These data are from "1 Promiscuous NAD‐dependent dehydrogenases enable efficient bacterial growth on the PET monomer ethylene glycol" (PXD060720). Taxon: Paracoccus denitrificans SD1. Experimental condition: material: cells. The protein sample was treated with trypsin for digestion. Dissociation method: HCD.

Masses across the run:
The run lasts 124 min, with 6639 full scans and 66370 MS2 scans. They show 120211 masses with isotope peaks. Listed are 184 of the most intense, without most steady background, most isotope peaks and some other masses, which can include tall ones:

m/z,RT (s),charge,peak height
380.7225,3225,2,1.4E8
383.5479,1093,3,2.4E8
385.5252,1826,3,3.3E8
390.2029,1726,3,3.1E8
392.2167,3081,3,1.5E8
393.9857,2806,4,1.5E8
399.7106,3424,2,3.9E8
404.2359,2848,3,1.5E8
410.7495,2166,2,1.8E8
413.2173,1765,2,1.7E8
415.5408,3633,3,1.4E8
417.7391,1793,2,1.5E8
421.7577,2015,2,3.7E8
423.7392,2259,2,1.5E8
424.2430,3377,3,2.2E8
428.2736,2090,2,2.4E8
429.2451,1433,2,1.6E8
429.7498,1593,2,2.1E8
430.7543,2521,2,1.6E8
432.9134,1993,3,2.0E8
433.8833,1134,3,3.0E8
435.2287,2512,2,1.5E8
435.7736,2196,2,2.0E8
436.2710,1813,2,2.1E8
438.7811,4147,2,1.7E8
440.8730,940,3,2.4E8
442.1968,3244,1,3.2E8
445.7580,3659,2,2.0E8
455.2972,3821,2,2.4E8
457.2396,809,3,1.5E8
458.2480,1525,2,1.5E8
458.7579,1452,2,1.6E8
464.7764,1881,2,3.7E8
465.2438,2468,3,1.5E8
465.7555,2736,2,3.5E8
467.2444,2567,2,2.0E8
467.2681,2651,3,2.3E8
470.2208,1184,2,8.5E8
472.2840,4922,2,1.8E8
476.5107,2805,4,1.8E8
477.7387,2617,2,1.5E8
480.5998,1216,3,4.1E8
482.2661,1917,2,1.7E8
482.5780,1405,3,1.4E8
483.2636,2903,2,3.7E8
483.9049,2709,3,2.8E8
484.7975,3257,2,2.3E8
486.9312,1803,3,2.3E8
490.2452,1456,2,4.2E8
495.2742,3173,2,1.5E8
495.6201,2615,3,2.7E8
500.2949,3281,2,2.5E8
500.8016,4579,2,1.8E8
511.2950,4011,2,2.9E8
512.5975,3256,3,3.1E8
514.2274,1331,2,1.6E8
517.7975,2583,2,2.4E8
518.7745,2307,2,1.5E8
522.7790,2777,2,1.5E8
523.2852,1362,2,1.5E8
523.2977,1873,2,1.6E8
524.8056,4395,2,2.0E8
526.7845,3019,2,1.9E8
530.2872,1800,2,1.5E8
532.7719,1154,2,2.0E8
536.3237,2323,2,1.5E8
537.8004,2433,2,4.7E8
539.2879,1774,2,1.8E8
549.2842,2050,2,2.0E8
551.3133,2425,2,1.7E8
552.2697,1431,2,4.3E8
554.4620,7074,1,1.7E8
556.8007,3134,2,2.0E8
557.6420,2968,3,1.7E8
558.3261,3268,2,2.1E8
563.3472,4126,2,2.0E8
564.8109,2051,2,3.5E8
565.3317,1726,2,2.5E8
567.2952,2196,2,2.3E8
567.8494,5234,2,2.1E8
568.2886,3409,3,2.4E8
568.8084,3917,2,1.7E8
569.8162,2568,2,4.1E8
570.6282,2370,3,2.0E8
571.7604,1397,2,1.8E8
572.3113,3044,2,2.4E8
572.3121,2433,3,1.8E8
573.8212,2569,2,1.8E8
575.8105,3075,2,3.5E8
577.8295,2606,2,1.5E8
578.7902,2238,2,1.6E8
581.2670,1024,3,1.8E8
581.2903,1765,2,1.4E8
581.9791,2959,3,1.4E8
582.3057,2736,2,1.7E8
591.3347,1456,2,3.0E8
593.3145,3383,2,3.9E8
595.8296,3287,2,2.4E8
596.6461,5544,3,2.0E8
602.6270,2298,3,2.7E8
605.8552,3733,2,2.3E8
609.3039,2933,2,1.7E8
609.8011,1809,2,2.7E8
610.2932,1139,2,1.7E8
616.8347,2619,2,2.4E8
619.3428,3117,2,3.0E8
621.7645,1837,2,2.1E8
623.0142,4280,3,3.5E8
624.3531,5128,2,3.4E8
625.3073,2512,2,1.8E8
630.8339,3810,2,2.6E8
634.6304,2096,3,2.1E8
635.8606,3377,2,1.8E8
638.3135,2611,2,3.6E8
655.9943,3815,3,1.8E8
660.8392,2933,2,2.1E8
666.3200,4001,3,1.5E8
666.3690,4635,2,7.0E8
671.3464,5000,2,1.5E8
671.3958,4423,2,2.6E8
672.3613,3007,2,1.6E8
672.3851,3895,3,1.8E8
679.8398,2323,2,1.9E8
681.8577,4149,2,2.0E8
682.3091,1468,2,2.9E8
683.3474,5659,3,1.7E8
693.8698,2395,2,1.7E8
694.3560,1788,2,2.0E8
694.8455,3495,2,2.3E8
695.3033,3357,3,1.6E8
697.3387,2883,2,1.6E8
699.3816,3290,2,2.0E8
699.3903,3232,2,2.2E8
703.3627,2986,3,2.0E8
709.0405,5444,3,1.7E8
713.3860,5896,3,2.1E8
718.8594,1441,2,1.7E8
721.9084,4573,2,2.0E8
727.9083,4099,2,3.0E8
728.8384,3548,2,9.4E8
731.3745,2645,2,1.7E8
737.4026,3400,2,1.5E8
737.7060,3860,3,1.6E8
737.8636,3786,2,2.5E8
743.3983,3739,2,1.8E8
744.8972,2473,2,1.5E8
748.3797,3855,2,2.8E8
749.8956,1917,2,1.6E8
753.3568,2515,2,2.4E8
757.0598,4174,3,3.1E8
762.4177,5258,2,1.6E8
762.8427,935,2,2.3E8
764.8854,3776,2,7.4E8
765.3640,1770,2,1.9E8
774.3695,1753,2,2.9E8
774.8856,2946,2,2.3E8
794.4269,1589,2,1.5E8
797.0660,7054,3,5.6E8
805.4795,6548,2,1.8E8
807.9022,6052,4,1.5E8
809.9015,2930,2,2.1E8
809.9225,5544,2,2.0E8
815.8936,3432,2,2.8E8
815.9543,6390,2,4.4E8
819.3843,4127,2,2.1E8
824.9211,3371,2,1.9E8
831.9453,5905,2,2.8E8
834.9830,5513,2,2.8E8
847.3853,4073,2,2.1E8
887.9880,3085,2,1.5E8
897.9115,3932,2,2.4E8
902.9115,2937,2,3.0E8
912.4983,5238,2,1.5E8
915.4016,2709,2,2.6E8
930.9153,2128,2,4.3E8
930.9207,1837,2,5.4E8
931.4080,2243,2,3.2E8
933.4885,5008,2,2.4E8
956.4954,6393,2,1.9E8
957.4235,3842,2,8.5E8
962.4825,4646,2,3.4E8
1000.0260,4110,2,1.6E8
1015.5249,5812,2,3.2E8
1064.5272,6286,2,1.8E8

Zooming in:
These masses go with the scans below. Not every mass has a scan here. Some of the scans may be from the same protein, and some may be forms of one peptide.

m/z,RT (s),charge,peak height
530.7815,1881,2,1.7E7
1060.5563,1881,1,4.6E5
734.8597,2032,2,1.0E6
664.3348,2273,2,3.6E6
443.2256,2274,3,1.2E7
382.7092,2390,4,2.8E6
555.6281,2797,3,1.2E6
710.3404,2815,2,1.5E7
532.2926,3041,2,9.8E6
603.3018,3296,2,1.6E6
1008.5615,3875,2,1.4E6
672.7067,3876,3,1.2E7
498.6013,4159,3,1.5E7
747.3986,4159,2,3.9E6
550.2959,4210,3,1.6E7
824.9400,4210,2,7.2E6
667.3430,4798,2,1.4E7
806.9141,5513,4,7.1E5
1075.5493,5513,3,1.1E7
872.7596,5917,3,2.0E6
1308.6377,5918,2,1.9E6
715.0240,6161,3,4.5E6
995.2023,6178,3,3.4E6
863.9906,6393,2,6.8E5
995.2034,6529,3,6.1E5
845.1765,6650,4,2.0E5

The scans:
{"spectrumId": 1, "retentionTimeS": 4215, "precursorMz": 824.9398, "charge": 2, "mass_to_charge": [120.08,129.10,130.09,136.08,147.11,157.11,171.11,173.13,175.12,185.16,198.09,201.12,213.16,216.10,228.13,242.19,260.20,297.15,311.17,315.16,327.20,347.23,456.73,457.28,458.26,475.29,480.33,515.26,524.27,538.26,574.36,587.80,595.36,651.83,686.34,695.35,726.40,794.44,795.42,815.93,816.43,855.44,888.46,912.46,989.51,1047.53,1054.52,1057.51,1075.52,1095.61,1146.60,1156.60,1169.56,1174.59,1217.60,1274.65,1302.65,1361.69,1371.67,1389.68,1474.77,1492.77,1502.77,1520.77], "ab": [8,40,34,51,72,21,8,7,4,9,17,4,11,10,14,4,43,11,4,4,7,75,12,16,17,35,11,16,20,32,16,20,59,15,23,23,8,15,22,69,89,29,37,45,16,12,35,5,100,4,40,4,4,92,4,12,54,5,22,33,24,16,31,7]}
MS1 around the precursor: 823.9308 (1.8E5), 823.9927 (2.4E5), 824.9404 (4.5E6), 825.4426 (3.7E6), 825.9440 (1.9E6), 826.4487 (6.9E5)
Assignment: RPIIDMEGYVQSLK
Probability: 99%
Other possibilities: none
Protein: Malate dehydrogenase (Oxaloacetate-decarboxylating) (NADP(+)), Phosphate acetyltransferase (Pden_0848, A1B0B6)
Identified fragments: y1 at 147.11, y2 at 260.20, y3 at 347.23, y4 at 475.29, y5 at 574.36, y7 at 794.44, y9 at 1054.52, y10 at 1169.56, y13 at 1492.77, b4 at 480.33, b5 at 595.36, b6 at 726.40, b7 at 855.44, b8 at 912.46, b8++ at 456.73, b9 at 1075.52, b9++ at 538.26, b10 at 1174.59, b10++ at 587.80, b11 at 1302.65, b11++ at 651.83, b12 at 1389.68, b12++ at 695.35, b13 at 1502.77, y1-H2O at 129.10, y1-NH3 at 130.09, y2-H2O at 242.19, y4-H2O at 457.28, y4-NH3 at 458.26, y13-H2O at 1474.77, b9-H2O at 1057.51, b12-H2O at 1371.67, b12-H2O++ at 686.34, a9 at 1047.53, a10 at 1146.60, a11 at 1274.65, a12 at 1361.69, prec-H2O++ at 815.93, prec-NH3++ at 816.43, int SL-CO at 173.13, int QS-H2O at 198.09, int SL at 201.12, int QS at 216.10, int VQ at 228.13, int VQS-H2O at 297.15, int VQS at 315.16, imm Y at 136.08

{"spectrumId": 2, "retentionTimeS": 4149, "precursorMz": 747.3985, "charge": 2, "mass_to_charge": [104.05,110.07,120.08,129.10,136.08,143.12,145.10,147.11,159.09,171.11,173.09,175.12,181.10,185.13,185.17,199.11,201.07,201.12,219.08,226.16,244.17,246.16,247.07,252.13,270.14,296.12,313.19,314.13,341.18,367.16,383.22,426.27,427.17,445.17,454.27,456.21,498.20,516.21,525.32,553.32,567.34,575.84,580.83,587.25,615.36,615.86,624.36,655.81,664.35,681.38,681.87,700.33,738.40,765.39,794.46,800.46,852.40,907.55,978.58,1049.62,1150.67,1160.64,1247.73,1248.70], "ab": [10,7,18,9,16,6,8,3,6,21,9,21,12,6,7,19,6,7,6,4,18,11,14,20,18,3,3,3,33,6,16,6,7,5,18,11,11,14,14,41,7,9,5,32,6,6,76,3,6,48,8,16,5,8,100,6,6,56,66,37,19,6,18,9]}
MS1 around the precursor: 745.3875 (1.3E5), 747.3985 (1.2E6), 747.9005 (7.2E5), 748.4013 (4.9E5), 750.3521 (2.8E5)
Assignment: MDPTAAILQGIHAR
Probability: 99%
Other possibilities: none
Protein: Malate dehydrogenase (Oxaloacetate-decarboxylating) (NADP(+)), Phosphate acetyltransferase (Pden_0848, A1B0B6)
Identified fragments: y1 at 175.12, y2 at 246.16, y3 at 383.22, y5 at 553.32, y6 at 681.38, y7 at 794.46, y8 at 907.55, y9 at 978.58, y10 at 1049.62, y10++ at 525.32, y11 at 1150.67, y11++ at 575.84, y12 at 1247.73, y12++ at 624.36, y13++ at 681.87, b2 at 247.07, b4 at 445.17, b5 at 516.21, b6 at 587.25, b7 at 700.33, y6-NH3 at 664.35, y12-H2O++ at 615.36, y12-NH3++ at 615.86, b4-H2O at 427.17, b5-H2O at 498.20, a2 at 219.08, prec-H2O++ at 738.40, int GI-CO at 143.12, int TA-CO at 145.10, int GI at 171.11, int TA at 173.09, int PT-H2O at 181.10, int AI at 185.13, int PT at 199.11, int PTA-H2O at 252.13, int PTA at 270.14, int DPT-H2O at 296.12, int DPT at 314.13, int PTAA at 341.18, int AILQ at 426.27, int PTAAI at 454.27, imm M at 104.05, imm H at 110.07

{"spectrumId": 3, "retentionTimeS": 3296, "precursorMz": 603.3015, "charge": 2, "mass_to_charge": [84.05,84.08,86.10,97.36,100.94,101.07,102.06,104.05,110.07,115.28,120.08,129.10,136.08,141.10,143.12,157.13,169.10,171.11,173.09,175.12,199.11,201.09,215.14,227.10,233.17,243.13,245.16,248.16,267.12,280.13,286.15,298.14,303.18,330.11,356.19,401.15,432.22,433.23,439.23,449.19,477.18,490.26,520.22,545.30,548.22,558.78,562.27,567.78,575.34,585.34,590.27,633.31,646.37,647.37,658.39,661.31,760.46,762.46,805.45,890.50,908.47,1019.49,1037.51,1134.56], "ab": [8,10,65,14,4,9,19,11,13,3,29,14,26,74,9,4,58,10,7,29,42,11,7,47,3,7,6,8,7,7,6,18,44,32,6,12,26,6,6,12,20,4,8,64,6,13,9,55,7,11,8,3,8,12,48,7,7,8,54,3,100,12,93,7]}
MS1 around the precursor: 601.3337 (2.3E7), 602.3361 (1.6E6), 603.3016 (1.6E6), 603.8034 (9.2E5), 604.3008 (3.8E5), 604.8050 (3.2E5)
Assignment: APECFIIEQR
Probability: 90%
Other possibilities: none
Protein: Malate dehydrogenase (Oxaloacetate-decarboxylating) (NADP(+)), Phosphate acetyltransferase (Pden_0848, A1B0B6)
Identified fragments: y1 at 175.12, y2 at 303.18, y3 at 432.22, y4 at 545.30, y5 at 658.39, y6 at 805.45, y7 at 908.47, y8 at 1037.51, y9 at 1134.56, y9++ at 567.78, b2 at 169.10, b3 at 298.14, b4 at 401.15, b5 at 548.22, b6 at 661.31, y2-NH3 at 286.15, y8-H2O at 1019.49, y9-H2O++ at 558.78, b3-H2O at 280.13, a2 at 141.10, a5 at 520.22, a6 at 633.31, int PE-CO at 199.11, int IE-CO at 215.14, int PE at 227.10, int IE at 243.13, int PEC at 330.11, int PECF at 477.18, int PECFI at 590.27, imm E-H2O at 84.05, imm L/I at 86.10, imm Q at 101.07, imm E at 102.06, imm F at 120.08

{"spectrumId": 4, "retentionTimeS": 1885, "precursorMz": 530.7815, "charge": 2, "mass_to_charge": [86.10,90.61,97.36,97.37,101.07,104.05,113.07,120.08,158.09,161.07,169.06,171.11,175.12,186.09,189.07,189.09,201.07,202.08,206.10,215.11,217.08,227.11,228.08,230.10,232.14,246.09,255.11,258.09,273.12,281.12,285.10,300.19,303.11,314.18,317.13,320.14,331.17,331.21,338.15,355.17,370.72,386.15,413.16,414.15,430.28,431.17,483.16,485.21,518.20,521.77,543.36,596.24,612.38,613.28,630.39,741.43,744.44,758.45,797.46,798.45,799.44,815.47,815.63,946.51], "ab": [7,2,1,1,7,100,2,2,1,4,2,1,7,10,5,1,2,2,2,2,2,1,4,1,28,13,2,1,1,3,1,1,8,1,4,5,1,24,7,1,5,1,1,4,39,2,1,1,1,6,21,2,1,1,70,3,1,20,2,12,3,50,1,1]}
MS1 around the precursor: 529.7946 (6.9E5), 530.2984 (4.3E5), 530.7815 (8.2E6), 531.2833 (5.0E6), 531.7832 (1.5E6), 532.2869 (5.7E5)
Assignment: GGMGQSIVVGR
Probability: 99%
Other possibilities: none
Protein: Malate dehydrogenase (Oxaloacetate-decarboxylating) (NADP(+)), Phosphate acetyltransferase (Pden_0848, A1B0B6)
Identified fragments: y1 at 175.12, y2 at 232.14, y3 at 331.21, y4 at 430.28, y5 at 543.36, y6 at 630.39, y7 at 758.45, y8 at 815.47, y9 at 946.51, b3 at 246.09, b4 at 303.11, b5 at 431.17, b6 at 518.20, y1-NH3 at 158.09, y2-NH3 at 215.11, y3-NH3 at 314.18, y6-H2O at 612.38, y7-H2O++ at 370.72, y8-H2O at 797.46, y8-NH3 at 798.45, b3-H2O at 228.08, b4-H2O at 285.10, b5-H2O at 413.16, b5-NH3 at 414.15, b7-H2O at 613.28, prec-H2O++ at 521.77, int GM-CO at 161.07, int GQ at 186.09, int GM at 189.07, int GQS-H2O at 255.11, int GQS at 273.12, int SIV at 300.19, int MGQ at 317.13, imm L/I at 86.10, imm Q at 101.07, imm M at 104.05

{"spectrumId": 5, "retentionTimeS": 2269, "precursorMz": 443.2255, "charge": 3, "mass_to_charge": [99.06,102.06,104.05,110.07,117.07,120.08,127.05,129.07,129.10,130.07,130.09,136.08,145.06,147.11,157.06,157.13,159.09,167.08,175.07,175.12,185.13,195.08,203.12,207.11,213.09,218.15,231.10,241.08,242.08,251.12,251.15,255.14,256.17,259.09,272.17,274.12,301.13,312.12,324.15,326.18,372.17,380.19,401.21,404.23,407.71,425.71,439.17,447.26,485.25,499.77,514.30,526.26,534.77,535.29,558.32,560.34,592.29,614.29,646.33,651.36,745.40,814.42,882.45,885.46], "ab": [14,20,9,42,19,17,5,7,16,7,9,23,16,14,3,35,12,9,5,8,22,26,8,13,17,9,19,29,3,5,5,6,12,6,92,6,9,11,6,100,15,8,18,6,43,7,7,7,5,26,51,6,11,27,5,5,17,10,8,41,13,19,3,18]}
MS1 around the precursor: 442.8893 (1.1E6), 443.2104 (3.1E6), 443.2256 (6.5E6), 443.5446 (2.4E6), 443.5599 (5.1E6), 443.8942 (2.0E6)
Assignment: EEALAYHLEPR
Probability: 99%
Other possibilities: none
Protein: Malate dehydrogenase (Oxaloacetate-decarboxylating) (NADP(+)), Phosphate acetyltransferase (Pden_0848, A1B0B6)
Identified fragments: y1 at 175.12, y2 at 272.17, y3 at 401.21, y4 at 514.30, y5 at 651.36, y5++ at 326.18, y6 at 814.42, y6++ at 407.71, y7 at 885.46, y8++ at 499.77, y9++ at 535.29, b2 at 259.09, y2-NH3 at 255.14, b2-H2O at 241.08, b3-H2O at 312.12, a1 at 102.06, a2 at 231.10, int AL-CO at 157.13, int AL at 185.13, int HL at 251.15, int ALA at 256.17, int YH at 301.13, int AYH at 372.17, int HLE at 380.19, int LAYH at 485.25, imm H at 110.07, imm Y at 136.08

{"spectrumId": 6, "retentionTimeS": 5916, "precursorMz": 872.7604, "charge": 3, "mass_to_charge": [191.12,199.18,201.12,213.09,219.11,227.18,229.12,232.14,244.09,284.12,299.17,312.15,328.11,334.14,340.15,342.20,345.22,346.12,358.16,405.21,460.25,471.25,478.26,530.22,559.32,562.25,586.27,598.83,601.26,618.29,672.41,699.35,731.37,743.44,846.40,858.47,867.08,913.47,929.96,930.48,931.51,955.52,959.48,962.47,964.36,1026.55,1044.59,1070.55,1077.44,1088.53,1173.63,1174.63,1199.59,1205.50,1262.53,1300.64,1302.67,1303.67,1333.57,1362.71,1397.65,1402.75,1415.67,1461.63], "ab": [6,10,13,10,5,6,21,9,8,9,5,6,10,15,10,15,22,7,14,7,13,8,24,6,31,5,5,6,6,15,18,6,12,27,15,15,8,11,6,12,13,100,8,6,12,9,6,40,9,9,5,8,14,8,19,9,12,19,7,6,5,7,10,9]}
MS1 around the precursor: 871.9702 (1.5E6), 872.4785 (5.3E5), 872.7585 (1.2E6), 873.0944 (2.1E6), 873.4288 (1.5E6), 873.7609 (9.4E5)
Assignment: FADVNAIDIELDTEDPDAIVDAVR
Probability: 99%
Other possibilities: none
Protein: Malate dehydrogenase (Oxaloacetate-decarboxylating) (NADP(+)), Phosphate acetyltransferase (Pden_0848, A1B0B6)
Identified fragments: y3 at 345.22, y4 at 460.25, y5 at 559.32, y6 at 672.41, y7 at 743.44, y8 at 858.47, y9 at 955.52, y9++ at 478.26, y10 at 1070.55, y11 at 1199.59, y12 at 1300.64, y13 at 1415.67, b2 at 219.11, b3 at 334.14, b6 at 618.29, b7 at 731.37, b8 at 846.40, b9 at 959.48, b10 at 1088.53, y13-H2O at 1397.65, b5-NH3 at 530.22, b6-NH3 at 601.26, a2 at 191.12, prec-NH3+++ at 867.08, int ID-CO at 201.12, int DP at 213.09, int ID at 229.12, int PDA at 284.12, int NAI at 299.17, int DPD at 328.11, int DIE-H2O at 340.15, int IDI at 342.20, int DTE at 346.12, int DIE at 358.16, int IDIE at 471.25

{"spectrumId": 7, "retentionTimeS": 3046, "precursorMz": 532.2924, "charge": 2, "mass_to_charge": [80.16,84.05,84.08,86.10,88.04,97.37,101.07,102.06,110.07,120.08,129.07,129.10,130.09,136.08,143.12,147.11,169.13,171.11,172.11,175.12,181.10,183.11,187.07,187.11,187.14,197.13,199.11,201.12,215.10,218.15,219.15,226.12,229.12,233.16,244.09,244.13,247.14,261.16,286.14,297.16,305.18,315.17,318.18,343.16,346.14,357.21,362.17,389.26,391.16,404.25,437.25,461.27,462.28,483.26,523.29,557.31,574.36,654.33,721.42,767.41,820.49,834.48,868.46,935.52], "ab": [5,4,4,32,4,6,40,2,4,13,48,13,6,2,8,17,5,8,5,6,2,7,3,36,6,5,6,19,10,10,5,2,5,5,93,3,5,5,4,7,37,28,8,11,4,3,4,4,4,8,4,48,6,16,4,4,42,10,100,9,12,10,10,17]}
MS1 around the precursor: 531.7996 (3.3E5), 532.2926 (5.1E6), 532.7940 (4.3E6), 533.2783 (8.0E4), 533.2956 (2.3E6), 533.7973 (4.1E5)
Assignment: GADVFLGVSAK
Probability: 99%
Other possibilities: none
Protein: Malate dehydrogenase (Oxaloacetate-decarboxylating) (NADP(+)), Phosphate acetyltransferase (Pden_0848, A1B0B6)
Identified fragments: y1 at 147.11, y2 at 218.15, y3 at 305.18, y4 at 404.25, y5 at 461.27, y6 at 574.36, y7 at 721.42, y8 at 820.49, y9 at 935.52, b2 at 129.07, b3 at 244.09, b4 at 343.16, y1-H2O at 129.10, y1-NH3 at 130.09, y2-NH3 at 201.12, a2 at 101.07, a4 at 315.17, prec-H2O++ at 523.29, int LG-CO at 143.12, int LG at 171.11, int AD at 187.07, int VS at 187.11, int DV at 215.10, int VF-CO at 219.15, int GVS-H2O at 226.12, int FL-CO at 233.16, int GVS at 244.13, int VF at 247.14, int FL at 261.16, int ADV at 286.14, int FLG at 318.18, int LGVS at 357.21, int DVF at 362.17, imm K-NH3 at 84.08, imm L/I at 86.10, imm D at 88.04, imm F at 120.08

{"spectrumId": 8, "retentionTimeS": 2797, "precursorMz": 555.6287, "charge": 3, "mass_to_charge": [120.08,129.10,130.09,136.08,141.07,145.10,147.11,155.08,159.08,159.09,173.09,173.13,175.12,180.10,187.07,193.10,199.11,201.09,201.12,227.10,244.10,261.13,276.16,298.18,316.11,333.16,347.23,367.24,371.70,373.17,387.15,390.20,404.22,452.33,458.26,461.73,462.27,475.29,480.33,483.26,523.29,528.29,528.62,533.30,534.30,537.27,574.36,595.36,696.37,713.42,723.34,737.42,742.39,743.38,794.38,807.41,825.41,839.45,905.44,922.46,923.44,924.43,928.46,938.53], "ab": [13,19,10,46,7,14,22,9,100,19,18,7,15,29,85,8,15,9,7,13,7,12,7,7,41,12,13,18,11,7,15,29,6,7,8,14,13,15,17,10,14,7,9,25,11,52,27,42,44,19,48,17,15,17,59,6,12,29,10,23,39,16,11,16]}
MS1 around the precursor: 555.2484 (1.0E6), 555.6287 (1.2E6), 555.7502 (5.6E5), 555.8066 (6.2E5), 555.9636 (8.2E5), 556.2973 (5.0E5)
Relative to scan 1, the neutral mass is about 16.00 Da heavier. Recurring here: scan 1's b4, b5, y1, y3, y4 and y5. Moved by the same mass: that scan's b6 to 742.39, b8 to 928.46.
Assignment: RPIIDM[Oxidation]EGYVQSLK
Probability: 99%
Other possibilities: none
Protein: Malate dehydrogenase (Oxaloacetate-decarboxylating) (NADP(+)), Phosphate acetyltransferase (Pden_0848, A1B0B6)
Identified fragments: y1 at 147.11, y3 at 347.23, y4 at 475.29, y5 at 574.36, y6 at 737.42, b3 at 367.24, b4 at 480.33, b5 at 595.36, b5++ at 298.18, b6 at 742.39, b6++ at 371.70, b8 at 928.46, y1-H2O at 129.10, y1-NH3 at 130.09, y4-NH3 at 458.26, b3-H2O++ at 175.12, a4 at 452.33, prec-CH4SO+++ at 534.30, imm Y at 136.08

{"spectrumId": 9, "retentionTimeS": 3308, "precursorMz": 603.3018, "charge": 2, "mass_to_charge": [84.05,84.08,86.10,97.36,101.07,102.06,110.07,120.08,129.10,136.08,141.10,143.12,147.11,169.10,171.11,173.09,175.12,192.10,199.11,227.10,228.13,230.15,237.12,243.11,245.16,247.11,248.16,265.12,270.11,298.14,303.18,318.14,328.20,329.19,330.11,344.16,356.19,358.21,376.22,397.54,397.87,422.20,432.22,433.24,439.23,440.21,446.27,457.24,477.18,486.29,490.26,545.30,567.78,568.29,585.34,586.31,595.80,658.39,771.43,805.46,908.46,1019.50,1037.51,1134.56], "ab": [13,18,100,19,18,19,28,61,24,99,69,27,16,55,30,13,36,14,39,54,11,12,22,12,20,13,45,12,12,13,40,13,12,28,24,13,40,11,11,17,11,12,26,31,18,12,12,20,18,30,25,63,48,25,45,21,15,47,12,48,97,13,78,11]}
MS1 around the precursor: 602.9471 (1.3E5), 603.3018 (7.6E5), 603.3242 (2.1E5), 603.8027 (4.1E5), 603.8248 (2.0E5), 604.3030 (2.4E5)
Same precursor as scan 3 and at about the same time. The peaks in common include that scan's y3, y4, y5, y6, y7, y8, y9 and y9++.
Assignment: APECFIIEQR
Probability: 90%
Other possibilities: none
Protein: Malate dehydrogenase (Oxaloacetate-decarboxylating) (NADP(+)), Phosphate acetyltransferase (Pden_0848, A1B0B6)
Identified fragments: y1 at 175.12, y2 at 303.18, y3 at 432.22, y4 at 545.30, y5 at 658.39, y6 at 805.46, y7 at 908.46, y8 at 1037.51, y9 at 1134.56, y9++ at 567.78, b2 at 169.10, b3 at 298.14, y8-H2O at 1019.50, a2 at 141.10, int PE-CO at 199.11, int PE at 227.10, int PEC at 330.11, int PECF at 477.18, imm E-H2O at 84.05, imm L/I at 86.10, imm Q at 101.07, imm E at 102.06, imm F at 120.08

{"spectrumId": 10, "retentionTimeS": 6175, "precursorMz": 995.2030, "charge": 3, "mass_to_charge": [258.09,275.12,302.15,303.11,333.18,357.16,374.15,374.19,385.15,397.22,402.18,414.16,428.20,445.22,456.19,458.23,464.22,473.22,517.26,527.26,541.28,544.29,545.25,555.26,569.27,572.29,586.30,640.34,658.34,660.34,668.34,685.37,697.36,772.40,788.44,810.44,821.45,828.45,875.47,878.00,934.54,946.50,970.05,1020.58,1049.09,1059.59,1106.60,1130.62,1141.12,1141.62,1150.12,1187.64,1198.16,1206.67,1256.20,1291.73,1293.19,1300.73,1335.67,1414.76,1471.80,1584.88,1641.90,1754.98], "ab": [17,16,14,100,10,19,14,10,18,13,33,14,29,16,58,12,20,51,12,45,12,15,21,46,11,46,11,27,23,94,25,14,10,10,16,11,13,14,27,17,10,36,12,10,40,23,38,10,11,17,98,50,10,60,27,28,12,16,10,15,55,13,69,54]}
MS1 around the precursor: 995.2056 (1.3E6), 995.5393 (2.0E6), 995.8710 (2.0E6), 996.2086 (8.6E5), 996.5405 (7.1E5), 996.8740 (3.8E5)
Assignment: GNMVAVISN[Deamidated]GTAILGLGNLGALASKPVMEGK
Probability: 98%
Other possibilities: none
Protein: Malate dehydrogenase (Oxaloacetate-decarboxylating) (NADP(+)), Phosphate acetyltransferase (Pden_0848, A1B0B6)
Identified fragments: y3 at 333.18, y4 at 464.22, y6 at 660.34, y7 at 788.44, y8 at 875.47, y9 at 946.50, y10 at 1059.59, y11 at 1130.62, y12 at 1187.64, y13 at 1300.73, y14 at 1414.76, y15 at 1471.80, y16 at 1584.88, y17 at 1641.90, y17++ at 821.45, y18 at 1754.98, y18++ at 878.00, y19++ at 934.54, y20++ at 970.05, y21++ at 1020.58, y22++ at 1049.09, y23++ at 1106.60, y24++ at 1150.12, y25++ at 1206.67, y26++ at 1256.20, y27++ at 1291.73, b3 at 303.11, b4 at 402.18, b5 at 473.22, b6 at 572.29, b7 at 685.37, b8 at 772.40, y24-H2O++ at 1141.12, y25-NH3++ at 1198.16, b4-NH3 at 385.15, b5-NH3 at 456.19, b6-NH3 at 555.26, b7-NH3 at 668.34, a3 at 275.12, a4 at 374.19, a5 at 445.22, a6 at 544.29, int MVA at 302.15, y24-H2O++ isotope at 1141.62

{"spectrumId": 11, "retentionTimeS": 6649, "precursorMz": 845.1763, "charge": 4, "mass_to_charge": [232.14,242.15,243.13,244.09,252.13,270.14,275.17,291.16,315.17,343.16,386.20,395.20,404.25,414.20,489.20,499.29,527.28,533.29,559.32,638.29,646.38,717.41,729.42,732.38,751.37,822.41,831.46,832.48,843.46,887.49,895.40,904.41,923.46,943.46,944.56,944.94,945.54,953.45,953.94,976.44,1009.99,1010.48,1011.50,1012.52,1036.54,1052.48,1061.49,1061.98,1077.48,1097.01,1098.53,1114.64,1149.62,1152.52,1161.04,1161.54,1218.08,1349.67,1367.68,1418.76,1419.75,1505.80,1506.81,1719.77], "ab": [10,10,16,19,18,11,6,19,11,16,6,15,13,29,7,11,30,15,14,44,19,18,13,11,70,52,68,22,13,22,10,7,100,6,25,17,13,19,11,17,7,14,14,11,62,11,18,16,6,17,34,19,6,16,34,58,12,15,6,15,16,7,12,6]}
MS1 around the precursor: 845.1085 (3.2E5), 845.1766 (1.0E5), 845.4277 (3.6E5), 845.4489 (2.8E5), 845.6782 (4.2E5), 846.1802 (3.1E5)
Assignment: ELMDIPVFHDDQHGTAVICAAGLINALELSGK
Probability: 90%
Other possibilities: none
Protein: Malate dehydrogenase (Oxaloacetate-decarboxylating) (NADP(+)), Phosphate acetyltransferase (Pden_0848, A1B0B6)
Identified fragments: y3 at 291.16, y4 at 404.25, y5 at 533.29, y6 at 646.38, y7 at 717.41, y8 at 831.46, y9 at 944.56, y11 at 1114.64, b2 at 243.13, b4 at 489.20, b17++ at 953.45, b18++ at 1009.99, b19++ at 1061.49, b20++ at 1097.01, b22++ at 1161.04, b16-NH3++ at 895.40, b17-NH3++ at 944.94, b19-H2O++ at 1052.48, b22-NH3++ at 1152.52, int AGL at 242.15, b22++ isotope at 1161.54

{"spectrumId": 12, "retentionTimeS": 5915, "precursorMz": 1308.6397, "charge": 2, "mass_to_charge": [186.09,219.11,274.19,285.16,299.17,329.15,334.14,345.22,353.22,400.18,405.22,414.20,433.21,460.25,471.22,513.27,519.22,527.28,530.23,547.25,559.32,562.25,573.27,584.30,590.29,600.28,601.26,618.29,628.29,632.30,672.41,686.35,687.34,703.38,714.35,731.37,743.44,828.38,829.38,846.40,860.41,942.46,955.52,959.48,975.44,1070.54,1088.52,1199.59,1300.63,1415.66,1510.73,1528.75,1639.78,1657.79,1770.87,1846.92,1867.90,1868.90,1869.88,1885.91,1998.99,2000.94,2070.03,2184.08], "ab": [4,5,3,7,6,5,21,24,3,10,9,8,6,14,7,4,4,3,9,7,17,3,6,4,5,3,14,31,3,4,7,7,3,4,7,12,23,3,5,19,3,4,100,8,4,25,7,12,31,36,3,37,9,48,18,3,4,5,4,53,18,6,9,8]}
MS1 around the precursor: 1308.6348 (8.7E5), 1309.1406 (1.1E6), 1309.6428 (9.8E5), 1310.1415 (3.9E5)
Same neutral mass as scan 6, in a different charge state and at about the same time. Recurring here: scan 6's y5, y6, y7, y9, y10, y11, y12 and y13.
Assignment: FADVNAIDIELDTEDPDAIVDAVR
Probability: 99%
Other possibilities: none
Protein: Malate dehydrogenase (Oxaloacetate-decarboxylating) (NADP(+)), Phosphate acetyltransferase (Pden_0848, A1B0B6)
Identified fragments: y2 at 274.19, y3 at 345.22, y4 at 460.25, y5 at 559.32, y6 at 672.41, y7 at 743.44, y9 at 955.52, y10 at 1070.54, y11 at 1199.59, y12 at 1300.63, y13 at 1415.66, y14 at 1528.75, y15 at 1657.79, y16 at 1770.87, y17 at 1885.91, y18 at 1998.99, y19 at 2070.03, y20 at 2184.08, b2 at 219.11, b3 at 334.14, b4 at 433.21, b5 at 547.25, b6 at 618.29, b7 at 731.37, b8 at 846.40, b9 at 959.48, b10 at 1088.52, y14-H2O at 1510.73, y15-H2O at 1639.78, y17-H2O at 1867.90, b5-NH3 at 530.23, b6-H2O at 600.28, b6-NH3 at 601.26, b7-NH3 at 714.35, b8-H2O at 828.38, b8-NH3 at 829.38, b9-NH3 at 942.46, a4 at 405.22, a6 at 590.29, a7 at 703.38, int NA at 186.09, int VNA at 285.16, int NAI at 299.17, int DVN at 329.15, int ADVN at 400.18, int NAID at 414.20, y17-H2O isotope at 1868.90

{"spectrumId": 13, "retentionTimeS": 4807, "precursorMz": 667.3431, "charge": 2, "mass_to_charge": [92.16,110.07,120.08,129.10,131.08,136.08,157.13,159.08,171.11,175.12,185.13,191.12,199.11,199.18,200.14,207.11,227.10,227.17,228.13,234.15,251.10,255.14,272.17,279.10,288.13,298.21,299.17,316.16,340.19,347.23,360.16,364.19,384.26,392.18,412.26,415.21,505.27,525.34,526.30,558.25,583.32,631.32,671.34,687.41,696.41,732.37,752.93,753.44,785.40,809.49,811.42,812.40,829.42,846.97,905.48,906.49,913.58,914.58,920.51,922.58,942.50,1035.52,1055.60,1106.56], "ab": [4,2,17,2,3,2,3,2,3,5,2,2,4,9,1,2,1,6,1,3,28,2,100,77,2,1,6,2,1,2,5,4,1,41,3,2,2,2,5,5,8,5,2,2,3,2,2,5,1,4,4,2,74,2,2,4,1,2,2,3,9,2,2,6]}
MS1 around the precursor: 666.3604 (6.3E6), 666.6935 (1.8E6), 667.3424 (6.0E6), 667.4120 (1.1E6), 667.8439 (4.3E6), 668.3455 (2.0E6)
Assignment: DYIIPTPFDPR
Probability: 99%
Other possibilities: none
Protein: Malate dehydrogenase (Oxaloacetate-decarboxylating) (NADP(+)), Phosphate acetyltransferase (Pden_0848, A1B0B6)
Identified fragments: y1 at 175.12, y2 at 272.17, y5 at 631.32, y5++ at 316.16, y6 at 732.37, y7 at 829.42, y7++ at 415.21, y8 at 942.50, b2 at 279.10, b3 at 392.18, b4 at 505.27, y2-NH3 at 255.14, a2 at 251.10, a3 at 364.19, int PT-CO at 171.11, int PT at 199.11, int II-CO at 199.18, int II at 227.17, int PFD at 360.16, int PTPFD at 558.25, imm F at 120.08, imm Y at 136.08
Probable second peptide in the scan: AINIILLGPPGAGK/2 at m/z 667.41, with b2 at 185.13, b3 at 299.17, b4 at 412.26, b5 at 525.34, y6 at 526.30, y7 at 583.32, y8 at 696.41, y9 at 809.49, y10 at 922.58

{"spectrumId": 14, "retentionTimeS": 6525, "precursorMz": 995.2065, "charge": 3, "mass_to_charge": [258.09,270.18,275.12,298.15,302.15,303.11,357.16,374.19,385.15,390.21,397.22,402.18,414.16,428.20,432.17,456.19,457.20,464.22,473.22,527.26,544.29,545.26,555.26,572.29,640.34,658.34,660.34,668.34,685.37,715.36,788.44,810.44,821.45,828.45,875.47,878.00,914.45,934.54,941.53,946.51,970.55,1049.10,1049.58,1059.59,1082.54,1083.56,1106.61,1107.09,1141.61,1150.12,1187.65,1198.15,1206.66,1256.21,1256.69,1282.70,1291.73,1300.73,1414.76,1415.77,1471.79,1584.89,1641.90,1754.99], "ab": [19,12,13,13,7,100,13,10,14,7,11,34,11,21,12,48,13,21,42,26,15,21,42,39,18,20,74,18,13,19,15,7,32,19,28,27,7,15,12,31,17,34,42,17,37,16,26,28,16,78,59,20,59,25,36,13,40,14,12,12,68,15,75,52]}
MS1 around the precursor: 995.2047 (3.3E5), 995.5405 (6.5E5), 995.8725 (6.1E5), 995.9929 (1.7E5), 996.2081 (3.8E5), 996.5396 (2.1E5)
Same precursor as scan 10, but 6 min later. The peaks in common include that scan's y18++, y19++, y22++, y23++, y24++, y25++, y26++ and y27++.
Assignment: GNMVAVISN[Deamidated]GTAILGLGNLGALASKPVMEGK
Probability: 75%
Other possibilities: none of these (25%)
Protein: Malate dehydrogenase (Oxaloacetate-decarboxylating) (NADP(+)), Phosphate acetyltransferase (Pden_0848, A1B0B6), if the peptide is right
Identified fragments: y4 at 464.22, y6 at 660.34, y7 at 788.44, y8 at 875.47, y9 at 946.51, y10 at 1059.59, y12 at 1187.65, y13 at 1300.73, y14 at 1414.76, y15 at 1471.79, y16 at 1584.89, y17 at 1641.90, y17++ at 821.45, y18 at 1754.99, y18++ at 878.00, y19++ at 934.54, y22++ at 1049.10, y23++ at 1106.61, y24++ at 1150.12, y25++ at 1206.66, y26++ at 1256.21, y27++ at 1291.73, b3 at 303.11, b4 at 402.18, b5 at 473.22, b6 at 572.29, b7 at 685.37, y24-NH3++ at 1141.61, y25-NH3++ at 1198.15, b4-NH3 at 385.15, b5-NH3 at 456.19, b6-NH3 at 555.26, b7-NH3 at 668.34, a3 at 275.12, a4 at 374.19, a6 at 544.29, int VAV at 270.18, int MVA at 302.15, y14 isotope at 1415.77

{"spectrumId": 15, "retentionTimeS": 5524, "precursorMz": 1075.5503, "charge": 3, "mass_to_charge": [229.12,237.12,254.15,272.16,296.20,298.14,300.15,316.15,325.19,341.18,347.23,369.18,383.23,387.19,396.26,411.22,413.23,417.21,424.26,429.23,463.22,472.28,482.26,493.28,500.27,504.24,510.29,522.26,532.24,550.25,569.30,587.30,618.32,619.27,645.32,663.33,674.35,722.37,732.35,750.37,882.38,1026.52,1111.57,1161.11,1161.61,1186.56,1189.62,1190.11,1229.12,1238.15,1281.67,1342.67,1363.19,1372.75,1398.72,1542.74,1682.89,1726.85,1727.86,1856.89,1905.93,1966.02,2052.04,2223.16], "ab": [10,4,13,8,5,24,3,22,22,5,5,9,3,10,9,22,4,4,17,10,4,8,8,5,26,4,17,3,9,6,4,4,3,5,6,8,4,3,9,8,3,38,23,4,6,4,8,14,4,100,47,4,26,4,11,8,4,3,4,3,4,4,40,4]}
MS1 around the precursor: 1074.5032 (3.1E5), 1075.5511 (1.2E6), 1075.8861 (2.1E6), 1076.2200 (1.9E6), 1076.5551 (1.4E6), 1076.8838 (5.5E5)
Assignment: DLSLAYSPGVAVPVEAIAERPETAYDYTVK
Probability: 99%
Other possibilities: none
Protein: Malate dehydrogenase (Oxaloacetate-decarboxylating) (NADP(+)), Phosphate acetyltransferase (Pden_0848, A1B0B6)
Identified fragments: y3 at 347.23, y4 at 510.29, y10 at 1186.56, y11 at 1342.67, y13 at 1542.74, y15 at 1726.85, y18 at 2052.04, y18++ at 1026.52, y20++ at 1111.57, y21++ at 1161.11, y22++ at 1189.62, y23++ at 1238.15, y24++ at 1281.67, y25++ at 1363.19, y26++ at 1398.72, b2 at 229.12, b3 at 316.15, b4 at 429.23, b5 at 500.27, b6 at 663.33, b7 at 750.37, b17 at 1682.89, y23-H2O++ at 1229.12, b3-H2O at 298.14, b4-H2O at 411.22, b5-H2O at 482.26, b6-H2O at 645.32, b7-H2O at 732.35, a5 at 472.28, a7 at 722.37, int PGV at 254.15, int SLA at 272.16, int VPV at 296.20, int VEA at 300.15, int PGVA at 325.19, int SPGV at 341.18, int PGVAV at 424.26, y21++ isotope at 1161.61, y22++ isotope at 1190.11, y15 isotope at 1727.86

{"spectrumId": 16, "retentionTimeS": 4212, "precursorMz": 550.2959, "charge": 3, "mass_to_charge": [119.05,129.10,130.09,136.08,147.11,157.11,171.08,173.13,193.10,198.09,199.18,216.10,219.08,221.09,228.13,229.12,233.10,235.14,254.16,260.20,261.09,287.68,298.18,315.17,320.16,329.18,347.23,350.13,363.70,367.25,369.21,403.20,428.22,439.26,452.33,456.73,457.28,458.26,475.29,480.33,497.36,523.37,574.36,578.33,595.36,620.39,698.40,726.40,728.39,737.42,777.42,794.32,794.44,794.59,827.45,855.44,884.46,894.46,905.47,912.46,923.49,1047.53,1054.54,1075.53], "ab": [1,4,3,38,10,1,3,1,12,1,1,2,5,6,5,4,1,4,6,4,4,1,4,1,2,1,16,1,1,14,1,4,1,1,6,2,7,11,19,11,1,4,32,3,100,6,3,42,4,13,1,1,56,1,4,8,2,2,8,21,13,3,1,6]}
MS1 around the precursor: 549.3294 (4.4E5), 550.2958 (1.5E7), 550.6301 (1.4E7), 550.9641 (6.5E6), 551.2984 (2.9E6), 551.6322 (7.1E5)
Same neutral mass as scan 1, in a different charge state and at about the same time. The peaks in common include that scan's b8++, b9, y1, y2, y3, y4, y5 and y7.
Assignment: RPIIDMEGYVQSLK
Probability: 99%
Other possibilities: none
Protein: Malate dehydrogenase (Oxaloacetate-decarboxylating) (NADP(+)), Phosphate acetyltransferase (Pden_0848, A1B0B6)
Identified fragments: y1 at 147.11, y2 at 260.20, y3 at 347.23, y4 at 475.29, y5 at 574.36, y5++ at 287.68, y6 at 737.42, y6++ at 369.21, y7 at 794.44, y8 at 923.49, b2 at 254.16, b3 at 367.25, b4 at 480.33, b5 at 595.36, b5++ at 298.18, b6 at 726.40, b6++ at 363.70, b7 at 855.44, b7++ at 428.22, b8 at 912.46, b8++ at 456.73, b9 at 1075.53, y1-H2O at 129.10, y1-NH3 at 130.09, y4-H2O at 457.28, y4-NH3 at 458.26, y7-NH3 at 777.42, y8-H2O at 905.47, b5-NH3 at 578.33, b8-H2O at 894.46, a4 at 452.33, a6 at 698.40, a7 at 827.45, a8 at 884.46, a9 at 1047.53, int GY-CO at 193.10, int QS-H2O at 198.09, int QS at 216.10, int GY at 221.09, int VQ at 228.13, int ID at 229.12, int ME-CO at 233.10, int ME at 261.09, int VQS at 315.17, int GYV at 320.16, int QSL at 329.18, int EGY at 350.13, imm Y at 136.08

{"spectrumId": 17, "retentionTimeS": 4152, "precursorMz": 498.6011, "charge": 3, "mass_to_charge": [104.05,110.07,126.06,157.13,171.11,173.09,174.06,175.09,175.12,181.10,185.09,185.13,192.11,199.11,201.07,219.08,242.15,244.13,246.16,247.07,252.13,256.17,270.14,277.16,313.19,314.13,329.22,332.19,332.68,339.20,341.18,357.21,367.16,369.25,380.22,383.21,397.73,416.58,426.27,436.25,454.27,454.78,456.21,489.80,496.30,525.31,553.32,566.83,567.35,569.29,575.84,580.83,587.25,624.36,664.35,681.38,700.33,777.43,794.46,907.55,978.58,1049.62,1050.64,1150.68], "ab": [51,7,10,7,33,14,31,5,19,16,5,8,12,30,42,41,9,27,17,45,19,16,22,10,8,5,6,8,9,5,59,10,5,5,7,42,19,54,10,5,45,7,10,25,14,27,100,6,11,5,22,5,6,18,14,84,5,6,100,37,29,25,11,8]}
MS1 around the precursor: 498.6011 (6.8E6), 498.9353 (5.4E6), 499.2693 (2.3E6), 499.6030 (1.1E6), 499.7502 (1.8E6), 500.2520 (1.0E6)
Same neutral mass as scan 2, at another charge and at about the same time. The peaks in common include scan 2's y7, y8, y9, y10, y10++, y11, y11++ and y12++.
Assignment: MDPTAAILQGIHAR
Probability: 99%
Other possibilities: none
Protein: Malate dehydrogenase (Oxaloacetate-decarboxylating) (NADP(+)), Phosphate acetyltransferase (Pden_0848, A1B0B6)
Identified fragments: y1 at 175.12, y2 at 246.16, y3 at 383.21, y3++ at 192.11, y4 at 496.30, y5 at 553.32, y5++ at 277.16, y6 at 681.38, y7 at 794.46, y7++ at 397.73, y8 at 907.55, y9 at 978.58, y9++ at 489.80, y10 at 1049.62, y10++ at 525.31, y11 at 1150.68, y11++ at 575.84, y12++ at 624.36, y12+++ at 416.58, b2 at 247.07, b6 at 587.25, b7 at 700.33, y6-NH3 at 664.35, y6-NH3++ at 332.68, y7-NH3 at 777.43, y11-H2O++ at 566.83, a2 at 219.08, int AI-CO at 157.13, int GI at 171.11, int TA at 173.09, int PT-H2O at 181.10, int AI at 185.13, int PT at 199.11, int LQ at 242.15, int TAA at 244.13, int PTA-H2O at 252.13, int AAI at 256.17, int PTA at 270.14, int DPT at 314.13, int PTAA at 341.18, int TAAI at 357.21, int AAIL at 369.25, int AILQ at 426.27, int PTAAI at 454.27, int PTAAIL at 567.35, imm M at 104.05, imm H at 110.07

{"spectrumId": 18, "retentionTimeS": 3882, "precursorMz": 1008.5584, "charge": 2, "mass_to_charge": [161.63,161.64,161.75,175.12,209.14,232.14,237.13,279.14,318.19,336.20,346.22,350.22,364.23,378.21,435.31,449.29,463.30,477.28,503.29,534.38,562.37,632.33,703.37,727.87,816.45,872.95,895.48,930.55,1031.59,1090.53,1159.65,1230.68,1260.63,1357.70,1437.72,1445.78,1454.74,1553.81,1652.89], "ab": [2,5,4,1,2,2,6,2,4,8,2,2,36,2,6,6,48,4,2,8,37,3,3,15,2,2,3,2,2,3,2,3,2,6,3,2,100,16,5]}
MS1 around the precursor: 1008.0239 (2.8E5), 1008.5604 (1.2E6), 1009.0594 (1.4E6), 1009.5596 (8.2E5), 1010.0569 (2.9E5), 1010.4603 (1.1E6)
Assignment: LIHVVPPAVAQAGMETGVAR
Probability: 99%
Other possibilities: none
Protein: Malate dehydrogenase (Oxaloacetate-decarboxylating) (NADP(+)), Phosphate acetyltransferase (Pden_0848, A1B0B6)
Identified fragments: y1 at 175.12, y5 at 503.29, y6 at 632.33, y11 at 1090.53, y13 at 1260.63, y15 at 1454.74, y15++ at 727.87, y16 at 1553.81, y17 at 1652.89, y18++ at 895.48, b3 at 364.23, b4 at 463.30, b5 at 562.37, y15-NH3 at 1437.72, b3-H2O at 346.22, a4 at 435.31, a5 at 534.38, int HV-CO at 209.14, int HV at 237.13, int HVV at 336.20, int IHV at 350.22, int IHVV at 449.29

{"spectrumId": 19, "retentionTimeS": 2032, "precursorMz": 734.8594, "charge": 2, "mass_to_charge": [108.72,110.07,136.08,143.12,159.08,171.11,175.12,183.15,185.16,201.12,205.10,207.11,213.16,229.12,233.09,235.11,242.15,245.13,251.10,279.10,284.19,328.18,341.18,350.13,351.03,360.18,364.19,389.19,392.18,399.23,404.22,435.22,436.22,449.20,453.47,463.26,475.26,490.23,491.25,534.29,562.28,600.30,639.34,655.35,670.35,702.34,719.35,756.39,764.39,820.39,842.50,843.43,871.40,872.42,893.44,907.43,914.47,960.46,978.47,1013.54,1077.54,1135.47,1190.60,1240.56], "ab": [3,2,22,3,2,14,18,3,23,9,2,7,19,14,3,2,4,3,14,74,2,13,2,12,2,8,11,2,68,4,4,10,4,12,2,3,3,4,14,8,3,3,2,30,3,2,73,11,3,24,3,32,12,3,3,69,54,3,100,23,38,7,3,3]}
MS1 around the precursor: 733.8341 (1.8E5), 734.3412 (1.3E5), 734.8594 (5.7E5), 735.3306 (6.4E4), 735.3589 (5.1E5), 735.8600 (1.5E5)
Assignment: YDIVASTPM[Oxidation]ATQR
Probability: 99%
Other possibilities: none
Protein: Malate dehydrogenase (Oxaloacetate-decarboxylating) (NADP(+)), Phosphate acetyltransferase (Pden_0848, A1B0B6)
Identified fragments: y1 at 175.12, y3 at 404.22, y4 at 475.26, y6 at 719.35, y6++ at 360.18, y7 at 820.39, y8 at 907.43, y9 at 978.47, y10 at 1077.54, y11 at 1190.60, b2 at 279.10, b3 at 392.18, b4 at 491.25, b5 at 562.28, y6-CH4SO at 655.35, y7-CH4SO at 756.39, y8-CH4SO at 843.43, y9-CH4SO at 914.47, y9-H2O at 960.46, y10-CH4SO at 1013.54, a2 at 251.10, a3 at 364.19, a4 at 463.26, a5 at 534.29, int VA-CO at 143.12, int AS at 159.08, int VA at 171.11, int IV-CO at 185.16, int DI-CO at 201.12, int IV at 213.16, int DI at 229.12, int IVA at 284.19, int DIV at 328.18, int DIVA at 399.23, imm Y at 136.08

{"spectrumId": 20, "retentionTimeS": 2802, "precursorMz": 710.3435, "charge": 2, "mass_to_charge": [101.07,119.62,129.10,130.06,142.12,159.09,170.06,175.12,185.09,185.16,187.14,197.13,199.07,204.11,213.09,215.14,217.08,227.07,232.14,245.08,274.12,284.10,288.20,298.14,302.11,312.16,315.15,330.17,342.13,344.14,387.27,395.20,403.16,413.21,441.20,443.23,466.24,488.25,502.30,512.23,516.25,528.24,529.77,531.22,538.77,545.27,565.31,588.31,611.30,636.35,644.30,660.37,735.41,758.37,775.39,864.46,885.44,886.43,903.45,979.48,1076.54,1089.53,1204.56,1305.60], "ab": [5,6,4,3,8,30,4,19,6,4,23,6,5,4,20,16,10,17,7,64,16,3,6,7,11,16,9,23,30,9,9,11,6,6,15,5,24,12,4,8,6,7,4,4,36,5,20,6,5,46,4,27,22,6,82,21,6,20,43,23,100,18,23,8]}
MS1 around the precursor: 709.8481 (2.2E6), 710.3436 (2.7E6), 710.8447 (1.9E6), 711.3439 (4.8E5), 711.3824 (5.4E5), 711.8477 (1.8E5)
Assignment: EDVPDEVAVAYGR
Probability: 99%
Other possibilities: none
Protein: Malate dehydrogenase (Oxaloacetate-decarboxylating) (NADP(+)), Phosphate acetyltransferase (Pden_0848, A1B0B6)
Identified fragments: y1 at 175.12, y2 at 232.14, y3 at 395.20, y4 at 466.24, y5 at 565.31, y6 at 636.35, y7 at 735.41, y8 at 864.46, y9 at 979.48, y10 at 1076.54, y10++ at 538.77, y11++ at 588.31, b2 at 245.08, b3 at 344.14, b4 at 441.20, y10-H2O++ at 529.77, b2-H2O at 227.07, a2 at 217.08, int PD-CO at 185.09, int VP at 197.13, int PD at 213.09, int DVP at 312.16, int PDE at 342.13, int PDEVA at 512.23, int PDEVAV at 611.30

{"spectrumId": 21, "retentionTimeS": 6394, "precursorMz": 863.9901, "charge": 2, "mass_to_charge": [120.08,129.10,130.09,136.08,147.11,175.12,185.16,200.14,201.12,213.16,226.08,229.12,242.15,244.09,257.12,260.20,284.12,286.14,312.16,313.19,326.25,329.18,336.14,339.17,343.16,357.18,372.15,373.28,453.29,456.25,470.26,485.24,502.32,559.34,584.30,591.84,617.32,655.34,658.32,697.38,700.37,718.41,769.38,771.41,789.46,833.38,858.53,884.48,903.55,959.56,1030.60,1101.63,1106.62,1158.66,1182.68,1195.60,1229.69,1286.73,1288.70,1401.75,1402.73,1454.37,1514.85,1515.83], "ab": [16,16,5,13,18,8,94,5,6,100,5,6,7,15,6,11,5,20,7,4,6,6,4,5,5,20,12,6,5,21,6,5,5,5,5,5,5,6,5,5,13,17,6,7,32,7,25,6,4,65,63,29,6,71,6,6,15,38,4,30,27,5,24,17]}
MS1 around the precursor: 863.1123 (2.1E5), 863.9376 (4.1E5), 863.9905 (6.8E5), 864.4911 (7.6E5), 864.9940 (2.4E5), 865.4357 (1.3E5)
Assignment: IVLN[+0.9840]GAGAAGIACLELLK
Probability: 90%
Other possibilities: none
Protein: Malate dehydrogenase (Oxaloacetate-decarboxylating) (NADP(+)), Phosphate acetyltransferase (Pden_0848, A1B0B6)
Identified fragments: y1 at 147.11, y2 at 260.20, y3 at 373.28, y4 at 502.32, y6 at 718.41, y7 at 789.46, y9 at 959.56, y10 at 1030.60, y11 at 1101.63, y12 at 1158.66, y13 at 1229.69, y14 at 1286.73, y15 at 1401.75, y16 at 1514.85, b2 at 213.16, b3 at 326.25, b8 at 697.38, y1-H2O at 129.10, y1-NH3 at 130.09, a2 at 185.16, int LN[+0.9840]-CO at 201.12, int LN[+0.9840] at 229.12, int AGI at 242.15, int N[+0.9840]GA at 244.09, int GAGA at 257.12, int LN[+0.9840]G at 286.14, int AAGI at 313.19, int LN[+0.9840]GA at 357.18

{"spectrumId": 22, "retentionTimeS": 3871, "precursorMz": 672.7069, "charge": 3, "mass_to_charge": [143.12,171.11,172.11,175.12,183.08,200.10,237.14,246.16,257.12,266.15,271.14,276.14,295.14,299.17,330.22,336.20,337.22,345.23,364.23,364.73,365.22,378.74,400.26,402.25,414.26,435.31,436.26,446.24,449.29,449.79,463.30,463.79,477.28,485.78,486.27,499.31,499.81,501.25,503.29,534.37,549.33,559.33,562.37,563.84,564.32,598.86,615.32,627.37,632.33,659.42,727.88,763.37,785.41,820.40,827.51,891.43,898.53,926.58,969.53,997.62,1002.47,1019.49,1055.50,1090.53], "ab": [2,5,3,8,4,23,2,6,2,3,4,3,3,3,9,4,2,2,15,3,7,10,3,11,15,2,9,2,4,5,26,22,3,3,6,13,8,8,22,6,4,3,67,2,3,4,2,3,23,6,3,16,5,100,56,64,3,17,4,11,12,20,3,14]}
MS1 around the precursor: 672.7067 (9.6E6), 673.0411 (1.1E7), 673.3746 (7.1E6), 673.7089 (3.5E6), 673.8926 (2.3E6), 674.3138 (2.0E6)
Same neutral mass as scan 18, at another charge and at about the same time. The peaks in common include that scan's b3, b4, b5, y1, y5, y6, y11 and y15++.
Assignment: LIHVVPPAVAQAGMETGVAR
Probability: 99%
Other possibilities: none
Protein: Malate dehydrogenase (Oxaloacetate-decarboxylating) (NADP(+)), Phosphate acetyltransferase (Pden_0848, A1B0B6)
Identified fragments: y1 at 175.12, y2 at 246.16, y3 at 345.23, y4 at 402.25, y5 at 503.29, y6 at 632.33, y7 at 763.37, y8 at 820.40, y9 at 891.43, y10 at 1019.49, y11 at 1090.53, y15++ at 727.88, b3 at 364.23, b4 at 463.30, b5 at 562.37, b6 at 659.42, b6++ at 330.22, b7++ at 378.74, b8 at 827.51, b8++ at 414.26, b9 at 926.58, b9++ at 463.79, b10 at 997.62, b10++ at 499.31, b12++ at 598.86, b13++ at 627.37, y5-NH3 at 486.27, y10-NH3 at 1002.47, y10-H2O++ at 501.25, a4 at 435.31, a5 at 534.37, int AV-CO at 143.12, int AV at 171.11, int AQ-CO at 172.11, int AQ at 200.10, int HV at 237.14, int QAG at 257.12, int PPA at 266.15, int AQA at 271.14, int VAQ at 299.17, int HVV at 336.20, int VPPA at 365.22, int PPAVA at 436.26, int IHVV at 449.29, int PPAVAQ at 564.32

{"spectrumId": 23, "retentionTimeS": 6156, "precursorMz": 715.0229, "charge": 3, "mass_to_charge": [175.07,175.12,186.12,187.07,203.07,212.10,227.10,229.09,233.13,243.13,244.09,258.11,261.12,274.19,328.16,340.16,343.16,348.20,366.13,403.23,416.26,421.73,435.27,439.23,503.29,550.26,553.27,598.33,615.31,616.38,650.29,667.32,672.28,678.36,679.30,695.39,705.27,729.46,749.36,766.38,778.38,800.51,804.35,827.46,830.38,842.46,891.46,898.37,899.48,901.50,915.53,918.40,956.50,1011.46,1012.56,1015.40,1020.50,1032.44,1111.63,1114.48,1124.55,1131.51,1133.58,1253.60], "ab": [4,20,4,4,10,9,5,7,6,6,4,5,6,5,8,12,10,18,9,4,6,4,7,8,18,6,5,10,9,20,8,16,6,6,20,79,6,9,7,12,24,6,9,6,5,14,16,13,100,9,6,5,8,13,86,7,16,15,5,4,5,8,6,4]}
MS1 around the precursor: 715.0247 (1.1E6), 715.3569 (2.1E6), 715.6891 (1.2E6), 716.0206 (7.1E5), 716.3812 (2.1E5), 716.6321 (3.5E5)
Assignment: SDYPNQVNNVLGFPYLFR
Probability: 99%
Other possibilities: none
Protein: Malate dehydrogenase (Oxaloacetate-decarboxylating) (NADP(+)), Phosphate acetyltransferase (Pden_0848, A1B0B6)
Identified fragments: y1 at 175.12, y3 at 435.27, y4 at 598.33, y5 at 695.39, y5++ at 348.20, y6 at 842.46, y6++ at 421.73, y7 at 899.48, y8 at 1012.56, y9 at 1111.63, b2 at 203.07, b3 at 366.13, b7 at 804.35, b8 at 918.40, b9 at 1032.44, b10 at 1131.51, y5-NH3 at 678.36, b10-NH3 at 1114.48, a2 at 175.07, int PN at 212.10, int NN at 229.09, int YP-CO at 233.13, int YP at 261.12, int VNN at 328.16, int PNQV at 439.23, int PNQVN at 553.27, int PNQVNN at 667.32
Probable second peptide in the scan: ADASPVTEADEAADALISAGLR/3 at m/z 715.02, with b2 at 187.07, b3 at 258.11, y4 at 416.26, y5 at 503.29, y6 at 616.38, y7 at 729.46, y9 at 915.53

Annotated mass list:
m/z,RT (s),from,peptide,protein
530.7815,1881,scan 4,GGMGQSIVVGR,"Malate dehydrogenase (Oxaloacetate-decarboxylating) (NADP(+)), Phosphate acetyltransferase (A1B0B6)"
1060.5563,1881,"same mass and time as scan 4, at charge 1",GGMGQSIVVGR,"Malate dehydrogenase (Oxaloacetate-decarboxylating) (NADP(+)), Phosphate acetyltransferase (A1B0B6)"
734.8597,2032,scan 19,YDIVASTPM[Oxidation]ATQR,"Malate dehydrogenase (Oxaloacetate-decarboxylating) (NADP(+)), Phosphate acetyltransferase (A1B0B6)"
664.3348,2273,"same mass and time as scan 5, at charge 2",EEALAYHLEPR,"Malate dehydrogenase (Oxaloacetate-decarboxylating) (NADP(+)), Phosphate acetyltransferase (A1B0B6)"
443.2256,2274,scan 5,EEALAYHLEPR,"Malate dehydrogenase (Oxaloacetate-decarboxylating) (NADP(+)), Phosphate acetyltransferase (A1B0B6)"
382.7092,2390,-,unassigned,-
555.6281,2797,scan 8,RPIIDM[Oxidation]EGYVQSLK,"Malate dehydrogenase (Oxaloacetate-decarboxylating) (NADP(+)), Phosphate acetyltransferase (A1B0B6)"
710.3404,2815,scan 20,EDVPDEVAVAYGR,"Malate dehydrogenase (Oxaloacetate-decarboxylating) (NADP(+)), Phosphate acetyltransferase (A1B0B6)"
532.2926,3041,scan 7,GADVFLGVSAK,"Malate dehydrogenase (Oxaloacetate-decarboxylating) (NADP(+)), Phosphate acetyltransferase (A1B0B6)"
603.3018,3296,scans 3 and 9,APECFIIEQR,"Malate dehydrogenase (Oxaloacetate-decarboxylating) (NADP(+)), Phosphate acetyltransferase (A1B0B6)"
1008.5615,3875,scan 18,LIHVVPPAVAQAGMETGVAR,"Malate dehydrogenase (Oxaloacetate-decarboxylating) (NADP(+)), Phosphate acetyltransferase (A1B0B6)"
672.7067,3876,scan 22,LIHVVPPAVAQAGMETGVAR,"Malate dehydrogenase (Oxaloacetate-decarboxylating) (NADP(+)), Phosphate acetyltransferase (A1B0B6)"
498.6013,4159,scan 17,MDPTAAILQGIHAR,"Malate dehydrogenase (Oxaloacetate-decarboxylating) (NADP(+)), Phosphate acetyltransferase (A1B0B6)"
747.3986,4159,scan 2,MDPTAAILQGIHAR,"Malate dehydrogenase (Oxaloacetate-decarboxylating) (NADP(+)), Phosphate acetyltransferase (A1B0B6)"
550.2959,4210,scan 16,RPIIDMEGYVQSLK,"Malate dehydrogenase (Oxaloacetate-decarboxylating) (NADP(+)), Phosphate acetyltransferase (A1B0B6)"
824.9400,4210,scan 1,RPIIDMEGYVQSLK,"Malate dehydrogenase (Oxaloacetate-decarboxylating) (NADP(+)), Phosphate acetyltransferase (A1B0B6)"
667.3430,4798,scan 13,DYIIPTPFDPR,"Malate dehydrogenase (Oxaloacetate-decarboxylating) (NADP(+)), Phosphate acetyltransferase (A1B0B6)"
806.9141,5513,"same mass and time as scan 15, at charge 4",DLSLAYSPGVAVPVEAIAERPETAYDYTVK,"Malate dehydrogenase (Oxaloacetate-decarboxylating) (NADP(+)), Phosphate acetyltransferase (A1B0B6)"
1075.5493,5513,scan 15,DLSLAYSPGVAVPVEAIAERPETAYDYTVK,"Malate dehydrogenase (Oxaloacetate-decarboxylating) (NADP(+)), Phosphate acetyltransferase (A1B0B6)"
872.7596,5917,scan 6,FADVNAIDIELDTEDPDAIVDAVR,"Malate dehydrogenase (Oxaloacetate-decarboxylating) (NADP(+)), Phosphate acetyltransferase (A1B0B6)"
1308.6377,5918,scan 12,FADVNAIDIELDTEDPDAIVDAVR,"Malate dehydrogenase (Oxaloacetate-decarboxylating) (NADP(+)), Phosphate acetyltransferase (A1B0B6)"
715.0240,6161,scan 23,SDYPNQVNNVLGFPYLFR,"Malate dehydrogenase (Oxaloacetate-decarboxylating) (NADP(+)), Phosphate acetyltransferase (A1B0B6)"
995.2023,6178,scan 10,GNMVAVISN[Deamidated]GTAILGLGNLGALASKPVMEGK,"Malate dehydrogenase (Oxaloacetate-decarboxylating) (NADP(+)), Phosphate acetyltransferase (A1B0B6)"
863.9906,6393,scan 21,IVLN[+0.9840]GAGAAGIACLELLK,"Malate dehydrogenase (Oxaloacetate-decarboxylating) (NADP(+)), Phosphate acetyltransferase (A1B0B6)"
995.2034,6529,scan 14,GNMVAVISN[Deamidated]GTAILGLGNLGALASKPVMEGK (uncertain),"Malate dehydrogenase (Oxaloacetate-decarboxylating) (NADP(+)), Phosphate acetyltransferase (A1B0B6), if the peptide is right"
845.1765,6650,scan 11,ELMDIPVFHDDQHGTAVICAAGLINALELSGK,"Malate dehydrogenase (Oxaloacetate-decarboxylating) (NADP(+)), Phosphate acetyltransferase (A1B0B6)"

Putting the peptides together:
- Scans 1, 2, 3, 4, 5, 6, 7, 8, 9, 10, 11, 12, 13, 15, 16, 17, 18, 19, 20, 21, 22 and 23: 16 peptides of Malate dehydrogenase (Oxaloacetate-decarboxylating) (NADP(+)), Phosphate acetyltransferase (Pden_0848, A1B0B6). These scans cover residues 15-25, 29-102, 109-132, 148-157, 160-191, 198-215, 263-273, 319-336, 364-376, 383-427, 430-443 and 471-481 of its 760 residues. Scan 14 may belong here too.